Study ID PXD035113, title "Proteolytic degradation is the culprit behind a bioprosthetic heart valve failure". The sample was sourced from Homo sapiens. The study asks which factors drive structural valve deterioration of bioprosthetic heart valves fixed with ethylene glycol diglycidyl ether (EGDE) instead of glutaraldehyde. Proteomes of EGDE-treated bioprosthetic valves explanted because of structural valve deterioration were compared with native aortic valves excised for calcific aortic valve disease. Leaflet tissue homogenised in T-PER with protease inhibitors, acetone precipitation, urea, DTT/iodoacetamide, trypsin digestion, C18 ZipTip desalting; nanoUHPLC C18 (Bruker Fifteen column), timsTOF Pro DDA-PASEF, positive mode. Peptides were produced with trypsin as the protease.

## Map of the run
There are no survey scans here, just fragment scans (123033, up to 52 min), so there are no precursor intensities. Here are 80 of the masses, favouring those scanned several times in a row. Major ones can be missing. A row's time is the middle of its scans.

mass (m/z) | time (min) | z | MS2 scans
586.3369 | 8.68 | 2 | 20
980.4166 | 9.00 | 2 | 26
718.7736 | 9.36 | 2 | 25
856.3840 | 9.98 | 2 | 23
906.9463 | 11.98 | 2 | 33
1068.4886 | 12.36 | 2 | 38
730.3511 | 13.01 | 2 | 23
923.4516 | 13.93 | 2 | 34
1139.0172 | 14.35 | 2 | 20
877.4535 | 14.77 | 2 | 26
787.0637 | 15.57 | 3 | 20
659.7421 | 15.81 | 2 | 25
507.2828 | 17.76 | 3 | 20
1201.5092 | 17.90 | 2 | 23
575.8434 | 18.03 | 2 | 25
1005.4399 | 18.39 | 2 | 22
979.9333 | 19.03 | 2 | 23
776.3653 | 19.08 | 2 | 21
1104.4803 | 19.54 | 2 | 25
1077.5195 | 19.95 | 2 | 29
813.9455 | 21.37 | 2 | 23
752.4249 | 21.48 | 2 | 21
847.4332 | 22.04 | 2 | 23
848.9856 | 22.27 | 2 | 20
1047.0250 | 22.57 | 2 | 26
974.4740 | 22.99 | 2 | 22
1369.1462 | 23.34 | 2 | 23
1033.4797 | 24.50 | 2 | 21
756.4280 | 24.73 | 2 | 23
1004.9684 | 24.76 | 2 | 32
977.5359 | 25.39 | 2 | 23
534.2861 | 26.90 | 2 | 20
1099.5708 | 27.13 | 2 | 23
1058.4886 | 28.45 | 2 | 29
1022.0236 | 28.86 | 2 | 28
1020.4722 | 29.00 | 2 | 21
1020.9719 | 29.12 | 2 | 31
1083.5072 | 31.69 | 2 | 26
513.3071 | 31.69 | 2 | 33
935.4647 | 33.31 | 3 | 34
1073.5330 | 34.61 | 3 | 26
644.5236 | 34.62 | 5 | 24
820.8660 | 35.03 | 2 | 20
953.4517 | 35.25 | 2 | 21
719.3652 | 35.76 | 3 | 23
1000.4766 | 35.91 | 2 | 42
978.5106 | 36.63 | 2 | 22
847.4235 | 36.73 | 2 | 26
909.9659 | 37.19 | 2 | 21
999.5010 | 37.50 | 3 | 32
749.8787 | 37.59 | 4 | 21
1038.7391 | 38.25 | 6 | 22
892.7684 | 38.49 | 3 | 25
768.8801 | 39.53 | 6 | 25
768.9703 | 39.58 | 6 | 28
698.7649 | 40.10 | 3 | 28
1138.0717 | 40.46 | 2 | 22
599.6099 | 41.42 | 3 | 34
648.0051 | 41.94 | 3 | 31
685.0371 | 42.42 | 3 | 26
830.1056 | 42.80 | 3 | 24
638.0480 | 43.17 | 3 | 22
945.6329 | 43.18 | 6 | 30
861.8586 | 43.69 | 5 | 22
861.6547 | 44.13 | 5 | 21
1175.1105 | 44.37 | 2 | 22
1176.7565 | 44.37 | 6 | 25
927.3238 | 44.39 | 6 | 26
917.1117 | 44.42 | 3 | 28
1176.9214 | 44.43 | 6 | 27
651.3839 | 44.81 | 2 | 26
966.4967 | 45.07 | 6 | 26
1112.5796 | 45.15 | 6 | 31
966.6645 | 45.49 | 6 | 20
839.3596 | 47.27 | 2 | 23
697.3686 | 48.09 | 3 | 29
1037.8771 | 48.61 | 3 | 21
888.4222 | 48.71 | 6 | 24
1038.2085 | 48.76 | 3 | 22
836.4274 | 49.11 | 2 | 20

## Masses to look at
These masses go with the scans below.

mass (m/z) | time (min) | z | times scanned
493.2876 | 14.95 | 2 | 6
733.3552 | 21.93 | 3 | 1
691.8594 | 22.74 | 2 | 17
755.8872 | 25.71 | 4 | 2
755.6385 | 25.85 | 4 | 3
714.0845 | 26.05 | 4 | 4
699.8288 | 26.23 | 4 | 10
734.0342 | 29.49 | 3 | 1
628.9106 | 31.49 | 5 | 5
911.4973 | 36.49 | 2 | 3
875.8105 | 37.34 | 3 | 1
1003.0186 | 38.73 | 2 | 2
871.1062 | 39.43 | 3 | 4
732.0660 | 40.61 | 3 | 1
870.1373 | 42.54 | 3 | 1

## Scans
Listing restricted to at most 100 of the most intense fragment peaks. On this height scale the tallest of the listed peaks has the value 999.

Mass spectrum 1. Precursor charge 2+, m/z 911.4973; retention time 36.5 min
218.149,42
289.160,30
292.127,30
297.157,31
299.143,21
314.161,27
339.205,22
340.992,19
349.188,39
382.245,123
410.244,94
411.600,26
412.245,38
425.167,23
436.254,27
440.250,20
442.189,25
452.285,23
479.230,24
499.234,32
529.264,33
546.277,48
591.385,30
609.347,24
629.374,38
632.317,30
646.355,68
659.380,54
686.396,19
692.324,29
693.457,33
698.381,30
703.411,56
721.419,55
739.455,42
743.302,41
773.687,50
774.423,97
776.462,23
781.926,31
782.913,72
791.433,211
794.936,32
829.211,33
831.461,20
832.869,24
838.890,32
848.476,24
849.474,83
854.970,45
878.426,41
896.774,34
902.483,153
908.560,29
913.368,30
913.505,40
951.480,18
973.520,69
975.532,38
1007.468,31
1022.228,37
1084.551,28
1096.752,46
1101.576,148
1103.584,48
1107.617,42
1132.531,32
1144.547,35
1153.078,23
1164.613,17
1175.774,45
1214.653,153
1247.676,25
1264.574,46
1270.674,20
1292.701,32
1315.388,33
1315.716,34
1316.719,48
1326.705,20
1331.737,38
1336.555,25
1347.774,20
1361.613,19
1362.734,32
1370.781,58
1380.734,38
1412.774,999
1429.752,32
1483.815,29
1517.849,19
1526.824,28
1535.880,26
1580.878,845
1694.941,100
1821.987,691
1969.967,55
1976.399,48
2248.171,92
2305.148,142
Sequences that fit:
1. AGLPAPTIQSLNLAWNR 90%
Ion assignments: 289.160 (y2), 339.205 (b4), 382.245 (a5), 410.244 (b5), 440.250 (int. PTIQ), 546.277 (y4), 698.381 (y12-NH3^2), 703.411 (b8-H2O), 721.419 (b8), 781.926 (y14-H2O^2), 831.461 (b9-H2O), 849.474 (b9), 902.483 (precursor-H2O^2), 973.520 (y8), 1084.551 (y9-NH3), 1101.576 (y9), 1214.653 (y10), 1315.716 (y11), 1316.719 (y11 iso1), 1347.774 (b14), 1412.774 (y12), 1483.815 (y13), 1580.878 (y14), 1821.987 (precursor)

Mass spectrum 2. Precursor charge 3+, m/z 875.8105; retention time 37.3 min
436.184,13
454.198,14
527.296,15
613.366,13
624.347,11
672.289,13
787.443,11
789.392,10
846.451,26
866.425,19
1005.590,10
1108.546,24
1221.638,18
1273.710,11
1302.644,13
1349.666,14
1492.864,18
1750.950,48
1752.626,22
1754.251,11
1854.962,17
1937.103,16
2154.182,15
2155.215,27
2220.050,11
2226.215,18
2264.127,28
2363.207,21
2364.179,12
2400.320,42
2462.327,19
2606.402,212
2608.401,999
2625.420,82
Sequences that fit:
1. QPSSAFAAFVKRAPSTWLTAYVVK 60%
2. another sequence or form 40%
Ion assignments: 454.198 (b5-NH3), 624.347 (y11-NH3^2), 672.289 (b7-NH3), 1937.103 (y17), 2155.215 (y19), 2226.215 (y20), 2264.127 (b21-NH3), 2363.207 (b22-NH3), 2400.320 (y22), 2462.327 (b23-NH3), 2625.420 (precursor)

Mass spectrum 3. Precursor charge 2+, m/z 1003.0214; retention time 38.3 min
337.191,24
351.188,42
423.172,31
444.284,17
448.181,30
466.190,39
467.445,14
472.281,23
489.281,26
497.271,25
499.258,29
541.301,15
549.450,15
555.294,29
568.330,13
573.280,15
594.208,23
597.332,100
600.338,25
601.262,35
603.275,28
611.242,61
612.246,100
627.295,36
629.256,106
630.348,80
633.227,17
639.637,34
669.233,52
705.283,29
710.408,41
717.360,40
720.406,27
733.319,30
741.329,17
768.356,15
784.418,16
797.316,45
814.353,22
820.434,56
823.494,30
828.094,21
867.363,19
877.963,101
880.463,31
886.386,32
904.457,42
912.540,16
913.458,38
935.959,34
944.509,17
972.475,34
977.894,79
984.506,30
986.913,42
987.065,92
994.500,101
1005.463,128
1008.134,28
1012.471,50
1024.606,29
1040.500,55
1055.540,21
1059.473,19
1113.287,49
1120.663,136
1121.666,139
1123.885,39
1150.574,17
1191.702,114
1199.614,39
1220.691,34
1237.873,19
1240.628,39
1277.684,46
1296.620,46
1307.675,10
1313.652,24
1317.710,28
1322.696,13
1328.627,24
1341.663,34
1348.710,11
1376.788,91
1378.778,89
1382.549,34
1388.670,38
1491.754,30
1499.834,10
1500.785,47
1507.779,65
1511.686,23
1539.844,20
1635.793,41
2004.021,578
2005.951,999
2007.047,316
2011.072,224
Sequences that fit:
1. YSTNYGQAPLSLLVSYTK 99%
Ion assignments: 448.181 (b4-H2O), 466.190 (b4), 597.332 (y5), 601.262 (a5), 611.242 (b5-H2O), 629.256 (b5), 710.408 (y6), 797.316 (b7-NH3), 823.494 (y7), 867.363 (b8-H2O), 877.963 (y16^2), 994.500 (precursor-NH3^2), 1120.663 (y10), 1121.666 (y10 iso1), 1191.702 (y11), 1376.788 (y13), 1507.779 (b14), 1539.844 (y14)

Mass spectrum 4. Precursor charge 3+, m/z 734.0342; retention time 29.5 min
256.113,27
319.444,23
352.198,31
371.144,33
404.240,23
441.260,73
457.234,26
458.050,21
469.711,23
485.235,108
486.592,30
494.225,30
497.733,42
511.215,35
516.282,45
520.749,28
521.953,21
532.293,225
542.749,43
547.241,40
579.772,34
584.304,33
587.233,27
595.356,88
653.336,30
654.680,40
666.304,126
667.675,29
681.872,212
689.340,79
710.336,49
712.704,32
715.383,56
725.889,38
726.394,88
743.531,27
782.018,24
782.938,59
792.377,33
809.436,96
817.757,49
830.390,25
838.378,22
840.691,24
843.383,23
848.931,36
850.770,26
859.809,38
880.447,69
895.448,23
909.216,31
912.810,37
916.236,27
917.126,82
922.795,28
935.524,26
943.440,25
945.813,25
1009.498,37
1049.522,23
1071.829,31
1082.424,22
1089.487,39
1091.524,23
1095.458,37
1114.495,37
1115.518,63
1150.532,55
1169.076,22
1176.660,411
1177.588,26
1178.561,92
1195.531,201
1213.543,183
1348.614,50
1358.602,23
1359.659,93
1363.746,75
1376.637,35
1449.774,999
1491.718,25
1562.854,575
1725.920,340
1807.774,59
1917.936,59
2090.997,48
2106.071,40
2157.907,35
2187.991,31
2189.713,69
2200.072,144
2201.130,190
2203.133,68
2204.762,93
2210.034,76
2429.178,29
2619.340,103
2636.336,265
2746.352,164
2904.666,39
Sequences that fit:
1. SDGNTYLSWLQQRPGQPPR 80%
2. another sequence or form 20%
Ion assignments: 352.198 (y3-NH3), 532.293 (y9^2), 681.872 (y11^2), 935.524 (y8), 1176.660 (y10), 1449.774 (y12), 1562.854 (y13), 1725.920 (y14)

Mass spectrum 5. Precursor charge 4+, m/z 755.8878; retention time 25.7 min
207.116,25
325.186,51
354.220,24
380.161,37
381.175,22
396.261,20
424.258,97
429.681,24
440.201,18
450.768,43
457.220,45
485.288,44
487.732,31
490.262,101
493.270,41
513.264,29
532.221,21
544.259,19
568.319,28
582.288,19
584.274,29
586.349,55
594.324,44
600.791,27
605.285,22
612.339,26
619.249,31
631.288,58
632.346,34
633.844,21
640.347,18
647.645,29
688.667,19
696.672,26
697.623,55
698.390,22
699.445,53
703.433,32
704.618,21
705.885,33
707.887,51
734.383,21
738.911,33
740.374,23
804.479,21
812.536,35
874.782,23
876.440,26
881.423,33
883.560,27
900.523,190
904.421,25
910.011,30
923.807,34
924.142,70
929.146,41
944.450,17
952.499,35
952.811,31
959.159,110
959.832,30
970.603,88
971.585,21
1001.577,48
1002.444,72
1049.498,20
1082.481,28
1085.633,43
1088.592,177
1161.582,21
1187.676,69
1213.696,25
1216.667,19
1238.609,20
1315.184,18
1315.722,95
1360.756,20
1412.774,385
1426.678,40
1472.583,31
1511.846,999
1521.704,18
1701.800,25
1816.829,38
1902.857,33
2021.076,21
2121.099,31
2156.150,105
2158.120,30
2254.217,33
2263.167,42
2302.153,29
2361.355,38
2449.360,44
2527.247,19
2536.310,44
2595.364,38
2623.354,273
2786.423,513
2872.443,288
Sequences that fit:
1. FSYSSGHVHLSSENKFQN(deam)SAILTIQPK 95%
Ion assignments: 207.116 (a2), 380.161 (b3-H2O), 586.349 (y5), 699.445 (y6), 812.536 (y7), 883.560 (y8), 904.421 (b16^2), 970.603 (y9), 1002.444 (b9), 1085.633 (y10), 1213.696 (y11), 1360.756 (y12), 2156.150 (y19), 2536.310 (y23), 2623.354 (y24), 2786.423 (y25)

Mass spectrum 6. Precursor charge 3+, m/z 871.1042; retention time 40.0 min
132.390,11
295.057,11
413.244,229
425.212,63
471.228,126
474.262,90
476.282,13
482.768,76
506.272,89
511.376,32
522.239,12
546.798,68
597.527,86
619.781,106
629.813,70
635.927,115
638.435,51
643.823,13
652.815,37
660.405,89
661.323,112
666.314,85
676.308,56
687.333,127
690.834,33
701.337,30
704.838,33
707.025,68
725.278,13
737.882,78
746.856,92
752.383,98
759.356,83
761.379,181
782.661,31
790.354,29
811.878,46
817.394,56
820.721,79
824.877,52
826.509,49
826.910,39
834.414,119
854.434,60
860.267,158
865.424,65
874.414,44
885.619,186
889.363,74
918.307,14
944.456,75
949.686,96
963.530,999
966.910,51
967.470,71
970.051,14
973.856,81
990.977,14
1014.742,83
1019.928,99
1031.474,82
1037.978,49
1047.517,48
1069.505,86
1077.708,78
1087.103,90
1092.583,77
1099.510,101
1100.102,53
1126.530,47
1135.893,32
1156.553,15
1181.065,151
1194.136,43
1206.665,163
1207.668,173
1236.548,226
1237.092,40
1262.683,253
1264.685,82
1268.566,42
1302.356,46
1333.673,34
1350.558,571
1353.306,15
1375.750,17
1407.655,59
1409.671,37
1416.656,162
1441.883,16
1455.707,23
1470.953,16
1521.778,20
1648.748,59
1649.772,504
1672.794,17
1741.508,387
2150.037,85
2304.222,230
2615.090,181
Sequences that fit:
1. AGFGRPDGEYWLGLEPVYQLTSR 90%
Ion assignments: 476.282 (y4), 546.798 (y9^2), 666.314 (b12-H2O^2), 701.337 (b7), 824.877 (b15^2), 854.434 (y14-NH3^2), 865.424 (precursor-NH3^3), 963.530 (y8), 1092.583 (y9), 1236.548 (b11), 1262.683 (y11), 1375.750 (y12), 1648.748 (b15)

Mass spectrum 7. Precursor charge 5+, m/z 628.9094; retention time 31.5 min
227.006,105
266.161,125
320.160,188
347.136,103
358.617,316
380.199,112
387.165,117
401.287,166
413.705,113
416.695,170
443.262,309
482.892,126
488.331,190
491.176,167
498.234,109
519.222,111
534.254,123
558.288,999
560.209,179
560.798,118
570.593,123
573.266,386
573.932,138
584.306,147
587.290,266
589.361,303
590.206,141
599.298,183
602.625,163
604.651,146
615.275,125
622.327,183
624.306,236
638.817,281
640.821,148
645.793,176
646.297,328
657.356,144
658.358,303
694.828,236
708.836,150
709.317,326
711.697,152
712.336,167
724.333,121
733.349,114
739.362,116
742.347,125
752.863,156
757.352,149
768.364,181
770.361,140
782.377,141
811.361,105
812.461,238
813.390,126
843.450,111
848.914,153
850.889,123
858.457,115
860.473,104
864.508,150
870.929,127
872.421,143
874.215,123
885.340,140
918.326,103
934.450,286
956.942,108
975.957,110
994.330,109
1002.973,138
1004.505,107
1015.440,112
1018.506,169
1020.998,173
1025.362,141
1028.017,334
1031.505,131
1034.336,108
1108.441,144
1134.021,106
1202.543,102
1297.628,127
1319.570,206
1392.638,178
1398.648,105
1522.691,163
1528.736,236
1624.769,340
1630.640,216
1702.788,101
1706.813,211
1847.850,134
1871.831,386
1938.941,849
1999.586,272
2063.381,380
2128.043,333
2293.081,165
Sequences that fit:
1. (pyro)-QESGYLIEEIGDVLLARFDGAEGSWFQK 55%
2. another sequence or form 45%
Ion assignments: 757.352 (b7-NH3), 934.450 (y8-H2O), 1015.440 (b9-NH3), 1202.543 (b11), 1398.648 (b13-H2O), 1938.941 (y17)

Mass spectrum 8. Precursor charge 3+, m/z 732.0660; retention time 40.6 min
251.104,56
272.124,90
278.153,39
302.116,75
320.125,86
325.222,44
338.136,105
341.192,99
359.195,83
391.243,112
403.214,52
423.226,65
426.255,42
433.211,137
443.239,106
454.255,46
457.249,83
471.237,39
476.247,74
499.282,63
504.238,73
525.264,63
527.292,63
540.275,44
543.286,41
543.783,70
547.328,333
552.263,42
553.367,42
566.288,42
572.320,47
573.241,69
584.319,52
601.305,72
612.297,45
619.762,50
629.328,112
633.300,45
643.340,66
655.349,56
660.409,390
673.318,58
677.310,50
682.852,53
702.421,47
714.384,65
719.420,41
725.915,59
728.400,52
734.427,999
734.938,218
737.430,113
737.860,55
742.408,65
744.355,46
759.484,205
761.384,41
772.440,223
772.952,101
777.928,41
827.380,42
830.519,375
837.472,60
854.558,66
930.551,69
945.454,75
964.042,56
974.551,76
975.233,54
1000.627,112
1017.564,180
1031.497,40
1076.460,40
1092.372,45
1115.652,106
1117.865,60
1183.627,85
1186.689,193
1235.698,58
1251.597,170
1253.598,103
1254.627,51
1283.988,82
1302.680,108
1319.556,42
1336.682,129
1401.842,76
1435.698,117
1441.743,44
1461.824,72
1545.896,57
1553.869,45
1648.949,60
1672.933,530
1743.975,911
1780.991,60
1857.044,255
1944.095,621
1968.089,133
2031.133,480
Sequences that fit:
1. YSSLAEAASKADGLAVIGVLMK 99%
Ion assignments: 251.104 (b2), 272.124 (int. AEA), 278.153 (y2), 320.125 (b3-H2O), 338.136 (b3), 359.195 (int. SSLA), 391.243 (y3), 433.211 (b4-H2O), 540.275 (b11^2), 547.328 (y5), 633.300 (b6-H2O), 660.409 (y6), 759.484 (y7), 772.440 (y16^2), 830.519 (y8), 964.042 (y20-NH3^2), 1000.627 (y10), 1115.652 (y11), 1186.689 (y12), 1251.597 (b13), 1435.698 (b15), 1672.933 (y17), 1743.975 (y18), 1857.044 (y19), 1944.095 (y20), 2031.133 (y21)

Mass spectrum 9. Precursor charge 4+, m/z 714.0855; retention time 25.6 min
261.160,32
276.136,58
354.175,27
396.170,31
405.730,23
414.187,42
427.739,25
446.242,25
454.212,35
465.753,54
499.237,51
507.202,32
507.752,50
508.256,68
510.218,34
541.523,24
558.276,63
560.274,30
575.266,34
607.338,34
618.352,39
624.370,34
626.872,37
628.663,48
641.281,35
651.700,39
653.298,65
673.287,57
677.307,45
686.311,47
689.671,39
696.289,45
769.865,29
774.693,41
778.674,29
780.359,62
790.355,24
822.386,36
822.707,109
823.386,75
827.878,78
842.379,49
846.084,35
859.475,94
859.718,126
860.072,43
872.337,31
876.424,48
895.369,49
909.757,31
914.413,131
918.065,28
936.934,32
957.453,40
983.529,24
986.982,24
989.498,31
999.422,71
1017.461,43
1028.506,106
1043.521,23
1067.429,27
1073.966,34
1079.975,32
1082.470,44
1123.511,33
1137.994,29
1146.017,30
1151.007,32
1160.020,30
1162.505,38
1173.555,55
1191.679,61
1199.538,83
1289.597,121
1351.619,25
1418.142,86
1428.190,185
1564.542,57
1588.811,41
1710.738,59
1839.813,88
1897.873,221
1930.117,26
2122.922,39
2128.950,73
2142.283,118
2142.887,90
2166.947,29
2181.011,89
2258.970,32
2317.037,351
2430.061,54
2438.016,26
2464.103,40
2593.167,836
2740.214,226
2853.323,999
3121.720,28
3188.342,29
Sequences that fit:
1. LFQFHFH(cam)WGSTNEHGSEHTVDGVK 30%
2. another sequence or form 70%
Ion assignments: 261.160 (b2), 499.237 (b7-NH3^2), 507.752 (b7^2), 618.352 (y6), 780.359 (b12^2), 790.355 (y15-NH3^2), 822.386 (y21^3), 1017.461 (y18^2), 1028.506 (y10), 1082.470 (y19-NH3^2), 1151.007 (y20-NH3^2), 1160.020 (b19-H2O^2), 1839.813 (y17), 2181.011 (y19), 2593.167 (y22), 2740.214 (y23), 2853.323 (precursor)

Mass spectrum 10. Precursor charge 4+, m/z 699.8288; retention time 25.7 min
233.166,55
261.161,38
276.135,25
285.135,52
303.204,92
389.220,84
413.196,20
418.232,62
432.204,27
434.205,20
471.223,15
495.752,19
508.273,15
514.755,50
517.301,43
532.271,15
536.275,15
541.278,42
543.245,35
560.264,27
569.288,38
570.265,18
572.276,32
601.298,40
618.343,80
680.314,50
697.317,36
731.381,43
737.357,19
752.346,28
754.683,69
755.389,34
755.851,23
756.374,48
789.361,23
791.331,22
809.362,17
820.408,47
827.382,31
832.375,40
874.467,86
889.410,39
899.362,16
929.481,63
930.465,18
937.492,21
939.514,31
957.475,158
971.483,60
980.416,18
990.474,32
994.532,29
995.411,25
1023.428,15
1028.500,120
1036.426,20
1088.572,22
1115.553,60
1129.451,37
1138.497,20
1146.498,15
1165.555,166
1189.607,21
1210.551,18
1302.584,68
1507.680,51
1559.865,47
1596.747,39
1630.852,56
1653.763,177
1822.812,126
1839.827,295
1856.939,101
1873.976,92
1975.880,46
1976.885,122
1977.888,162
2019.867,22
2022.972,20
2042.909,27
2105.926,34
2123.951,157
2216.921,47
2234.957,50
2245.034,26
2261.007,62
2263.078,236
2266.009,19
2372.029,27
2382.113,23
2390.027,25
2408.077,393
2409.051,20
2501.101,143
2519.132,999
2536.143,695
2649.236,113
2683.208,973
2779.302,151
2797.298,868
Sequences that fit:
1. LFQFHFHWGSTNEHGSEHTVDGVK 99%
Ion assignments: 233.166 (a2), 261.161 (b2), 276.135 (int. FQ), 285.135 (int. FH), 303.204 (y3), 389.220 (b3), 413.196 (int. QFH), 418.232 (y4), 432.204 (y12^3), 514.755 (y10^2), 517.301 (y5), 560.264 (int. FQFH), 572.276 (b8^2), 618.343 (y6), 820.408 (b6), 827.382 (y16^2), 929.481 (a7), 957.475 (b7), 971.483 (y9), 980.416 (y18-NH3^2), 1028.500 (y10), 1165.555 (y11), 1596.747 (y15), 1653.763 (y16), 1822.812 (y17-NH3), 1839.827 (y17), 1976.885 (y18), 1977.888 (y18 iso1), 2105.926 (y19-H2O), 2123.951 (y19), 2261.007 (y20), 2390.027 (y21-H2O), 2408.077 (y21), 2519.132 (y22-NH3), 2536.143 (y22), 2683.208 (y23)

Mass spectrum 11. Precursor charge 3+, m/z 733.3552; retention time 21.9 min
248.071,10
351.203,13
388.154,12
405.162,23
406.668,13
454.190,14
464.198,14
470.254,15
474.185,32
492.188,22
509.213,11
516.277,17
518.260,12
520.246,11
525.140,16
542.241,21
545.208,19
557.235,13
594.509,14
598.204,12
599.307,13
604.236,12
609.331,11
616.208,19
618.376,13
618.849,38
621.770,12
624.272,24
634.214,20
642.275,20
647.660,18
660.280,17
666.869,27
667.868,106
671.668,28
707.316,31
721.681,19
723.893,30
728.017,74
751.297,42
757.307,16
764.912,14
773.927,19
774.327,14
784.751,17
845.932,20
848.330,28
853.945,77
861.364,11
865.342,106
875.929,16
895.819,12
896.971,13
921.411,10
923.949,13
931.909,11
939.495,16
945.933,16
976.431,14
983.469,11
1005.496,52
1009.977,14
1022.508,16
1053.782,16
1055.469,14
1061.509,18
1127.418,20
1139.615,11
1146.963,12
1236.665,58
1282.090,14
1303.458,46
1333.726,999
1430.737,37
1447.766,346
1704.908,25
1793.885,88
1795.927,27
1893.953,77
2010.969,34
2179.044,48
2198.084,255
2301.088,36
Sequences that fit:
1. QIISFDRMKLTNNEMDDK 30%
2. another sequence or form 70%
Ion assignments: 751.297 (y6), 845.932 (b14^2), 865.342 (y7), 1333.726 (b11), 1430.737 (b12-NH3), 1447.766 (b12)

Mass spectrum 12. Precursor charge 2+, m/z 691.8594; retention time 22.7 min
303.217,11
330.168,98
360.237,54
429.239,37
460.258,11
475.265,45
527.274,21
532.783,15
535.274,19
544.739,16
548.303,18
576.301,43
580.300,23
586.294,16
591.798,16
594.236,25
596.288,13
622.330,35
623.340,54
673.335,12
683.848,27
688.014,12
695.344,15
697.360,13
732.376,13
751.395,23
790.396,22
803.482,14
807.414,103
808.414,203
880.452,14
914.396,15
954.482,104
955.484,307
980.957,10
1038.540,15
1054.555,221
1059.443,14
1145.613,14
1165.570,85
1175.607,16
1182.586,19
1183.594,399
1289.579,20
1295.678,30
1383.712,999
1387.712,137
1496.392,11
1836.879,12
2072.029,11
Sequences that fit: unassigned

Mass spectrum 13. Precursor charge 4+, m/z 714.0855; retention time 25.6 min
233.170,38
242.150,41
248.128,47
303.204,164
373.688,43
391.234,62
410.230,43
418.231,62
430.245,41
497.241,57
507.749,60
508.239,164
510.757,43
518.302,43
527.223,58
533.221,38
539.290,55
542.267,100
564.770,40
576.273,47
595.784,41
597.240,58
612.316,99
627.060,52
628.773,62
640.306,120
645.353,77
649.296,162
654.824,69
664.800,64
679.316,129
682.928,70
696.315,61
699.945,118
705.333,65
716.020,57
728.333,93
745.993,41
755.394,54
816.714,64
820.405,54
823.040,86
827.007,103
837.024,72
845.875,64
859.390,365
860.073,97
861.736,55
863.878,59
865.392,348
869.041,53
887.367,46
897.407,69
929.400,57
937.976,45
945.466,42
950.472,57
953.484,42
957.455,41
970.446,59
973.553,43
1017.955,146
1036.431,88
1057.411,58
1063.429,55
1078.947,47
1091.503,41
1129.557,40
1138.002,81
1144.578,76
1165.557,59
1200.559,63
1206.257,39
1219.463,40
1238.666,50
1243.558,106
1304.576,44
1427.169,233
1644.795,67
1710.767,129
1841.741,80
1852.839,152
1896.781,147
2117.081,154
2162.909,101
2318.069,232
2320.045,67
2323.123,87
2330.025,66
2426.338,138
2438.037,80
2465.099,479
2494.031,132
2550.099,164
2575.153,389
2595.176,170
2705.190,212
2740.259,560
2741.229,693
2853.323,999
Sequences that fit:
1. LFQFHFH(cam)WGSTNEHGSEHTVDGVK 45%
2. LFQFHFHWGSTNE(cam)HGSEHTVDGVK 10%
3. LFQFH(cam)FHWGSTNEHGSEHTVDGVK 10%
4. another sequence or form 35%
The site of the modification is ambiguous.
Ion assignments for the first candidate: 303.204 (y3), 418.231 (y4), 507.749 (b7^2), 696.315 (y13-NH3^2), 745.993 (b18^3), 755.394 (y7), 820.405 (b6), 953.484 (y9-H2O), 1165.557 (y11), 1200.559 (b8), 1304.576 (b22^2), 2318.069 (y20), 2465.099 (y21), 2575.153 (y22-H2O), 2740.259 (y23), 2853.323 (precursor)

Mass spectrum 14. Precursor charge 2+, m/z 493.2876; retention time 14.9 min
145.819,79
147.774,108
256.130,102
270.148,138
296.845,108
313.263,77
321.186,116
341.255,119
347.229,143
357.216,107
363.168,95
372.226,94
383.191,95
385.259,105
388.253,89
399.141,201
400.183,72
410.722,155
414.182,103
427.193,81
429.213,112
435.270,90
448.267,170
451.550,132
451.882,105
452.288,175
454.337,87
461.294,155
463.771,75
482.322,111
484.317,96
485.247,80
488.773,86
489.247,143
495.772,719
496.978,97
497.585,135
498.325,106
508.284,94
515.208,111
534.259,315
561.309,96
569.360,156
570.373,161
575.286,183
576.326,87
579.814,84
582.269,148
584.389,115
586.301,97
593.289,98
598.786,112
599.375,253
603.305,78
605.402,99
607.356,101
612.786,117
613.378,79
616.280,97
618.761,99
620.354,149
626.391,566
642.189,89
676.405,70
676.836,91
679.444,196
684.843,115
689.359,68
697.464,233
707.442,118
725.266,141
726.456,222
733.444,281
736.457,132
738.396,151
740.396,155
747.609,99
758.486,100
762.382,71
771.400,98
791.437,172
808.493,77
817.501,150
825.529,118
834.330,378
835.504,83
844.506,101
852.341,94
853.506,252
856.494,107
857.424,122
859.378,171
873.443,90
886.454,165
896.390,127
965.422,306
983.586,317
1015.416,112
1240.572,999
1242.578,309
Sequences that fit:
1. KVLLDGVQN 55%
2. another sequence or form 45%
Ion assignments: 313.263 (a3), 341.255 (b3), 400.183 (y4-NH3), 454.337 (b4), 515.208 (y5-NH3), 569.360 (b5), 626.391 (b6), 707.442 (b7-H2O), 740.396 (y7-H2O), 835.504 (b8-H2O), 853.506 (b8)

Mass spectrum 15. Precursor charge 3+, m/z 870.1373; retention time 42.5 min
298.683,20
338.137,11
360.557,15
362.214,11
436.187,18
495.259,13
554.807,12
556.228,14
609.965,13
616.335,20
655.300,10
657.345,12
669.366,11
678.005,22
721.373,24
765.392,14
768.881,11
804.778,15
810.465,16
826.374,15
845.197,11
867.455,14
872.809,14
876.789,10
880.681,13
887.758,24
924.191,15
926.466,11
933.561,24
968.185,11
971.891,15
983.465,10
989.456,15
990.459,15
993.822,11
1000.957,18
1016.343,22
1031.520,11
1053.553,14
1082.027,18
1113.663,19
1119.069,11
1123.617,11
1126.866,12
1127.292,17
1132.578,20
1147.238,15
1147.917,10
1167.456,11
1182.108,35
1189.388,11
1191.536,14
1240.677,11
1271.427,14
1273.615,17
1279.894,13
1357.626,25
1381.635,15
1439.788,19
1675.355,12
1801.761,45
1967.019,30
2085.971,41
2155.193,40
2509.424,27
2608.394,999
Sequences that fit:
1. (pyro)-QPSSAFAAFVKRAPSTWLTAYVVK 60%
2. another sequence or form 40%
Ion assignments: 436.187 (b5-H2O), 721.373 (b14^2), 810.465 (y14^2), 989.456 (b10), 990.459 (b10 iso1), 1132.578 (b21^2), 1182.108 (b22^2), 1240.677 (y23-NH3^2), 2155.193 (y19), 2608.394 (precursor)

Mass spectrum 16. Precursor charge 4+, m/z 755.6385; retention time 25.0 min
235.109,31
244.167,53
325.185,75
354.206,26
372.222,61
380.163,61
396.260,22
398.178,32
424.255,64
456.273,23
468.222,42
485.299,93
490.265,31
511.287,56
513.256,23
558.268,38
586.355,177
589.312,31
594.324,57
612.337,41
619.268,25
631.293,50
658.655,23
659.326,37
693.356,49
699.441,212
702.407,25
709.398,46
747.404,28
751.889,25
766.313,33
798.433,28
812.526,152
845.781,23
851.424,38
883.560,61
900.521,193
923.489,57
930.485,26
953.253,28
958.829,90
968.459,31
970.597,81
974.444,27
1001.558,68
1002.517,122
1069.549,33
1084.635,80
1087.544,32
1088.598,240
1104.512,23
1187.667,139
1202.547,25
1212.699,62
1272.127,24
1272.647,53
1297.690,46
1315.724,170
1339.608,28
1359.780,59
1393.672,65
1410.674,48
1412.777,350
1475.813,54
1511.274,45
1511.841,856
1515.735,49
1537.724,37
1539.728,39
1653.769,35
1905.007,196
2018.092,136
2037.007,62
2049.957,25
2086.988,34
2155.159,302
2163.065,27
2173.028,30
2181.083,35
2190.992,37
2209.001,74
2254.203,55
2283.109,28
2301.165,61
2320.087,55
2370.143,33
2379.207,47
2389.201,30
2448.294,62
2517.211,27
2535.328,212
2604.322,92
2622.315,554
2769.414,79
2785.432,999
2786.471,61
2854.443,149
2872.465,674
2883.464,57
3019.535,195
Relative to scan 5, the neutral mass is about 1.00 Da lighter. Recurring here: scan 5's y5, y6, y7, y8 and y9. Moved by the same mass: that scan's y10 to 1084.635, y11 to 1212.699, y12 to 1359.780, y19 to 2155.159, y23 to 2535.328.
Sequences that fit:
1. FSYSSGHVHLSSENKFQNSAILTIQPK 99%
Ion assignments: 235.109 (b2), 244.167 (y2), 372.222 (y3), 380.163 (b3-H2O), 398.178 (b3), 558.268 (b10^2), 586.355 (y5), 699.441 (y6), 766.313 (b7), 812.526 (y7), 845.781 (y23^3), 883.560 (y8), 968.459 (b17^2), 970.597 (y9), 1069.549 (y19-NH3^2), 1084.635 (y10), 1104.512 (b20^2), 1202.547 (b11), 1212.699 (y11), 1359.780 (y12), 1905.007 (y17), 2018.092 (y18), 2049.957 (b18), 2155.159 (y19), 2190.992 (b20-NH3), 2254.203 (y20), 2448.294 (y22), 2517.211 (b23-H2O), 2535.328 (y23), 2604.322 (y24-H2O), 2785.432 (y25), 2854.443 (y26-H2O), 2872.465 (y26), 3019.535 (precursor)
Looks chimeric with: VPQVSTPTLVEVSR, 2+, precursor 756.43. Ions: 325.185 (b3), 424.255 (b4), 490.265 (y4), 511.287 (b5), 612.337 (b6), 900.521 (y8), 1001.558 (y9), 1088.598 (y10), 1187.667 (y11), 1315.724 (y12), 1412.777 (y13)

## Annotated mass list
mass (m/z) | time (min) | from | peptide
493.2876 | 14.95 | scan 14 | KVLLDGVQN (uncertain)
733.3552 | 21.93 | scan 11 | QIISFDRMKLTNNEMDDK (only a guess)
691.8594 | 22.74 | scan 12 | unknown
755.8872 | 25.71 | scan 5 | FSYSSGHVHLSSENKFQN(deam)SAILTIQPK
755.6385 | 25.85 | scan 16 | FSYSSGHVHLSSENKFQNSAILTIQPK
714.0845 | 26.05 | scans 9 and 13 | LFQFHFH(cam)WGSTNEHGSEHTVDGVK (only a guess)
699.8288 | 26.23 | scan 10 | LFQFHFHWGSTNEHGSEHTVDGVK
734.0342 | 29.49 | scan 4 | SDGNTYLSWLQQRPGQPPR (uncertain)
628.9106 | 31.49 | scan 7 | (pyro)-QESGYLIEEIGDVLLARFDGAEGSWFQK (uncertain)
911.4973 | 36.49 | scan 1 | AGLPAPTIQSLNLAWNR
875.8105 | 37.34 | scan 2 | QPSSAFAAFVKRAPSTWLTAYVVK (uncertain)
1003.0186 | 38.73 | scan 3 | YSTNYGQAPLSLLVSYTK
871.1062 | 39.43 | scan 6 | AGFGRPDGEYWLGLEPVYQLTSR
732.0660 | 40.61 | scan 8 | YSSLAEAASKADGLAVIGVLMK
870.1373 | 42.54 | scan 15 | (pyro)-QPSSAFAAFVKRAPSTWLTAYVVK (uncertain)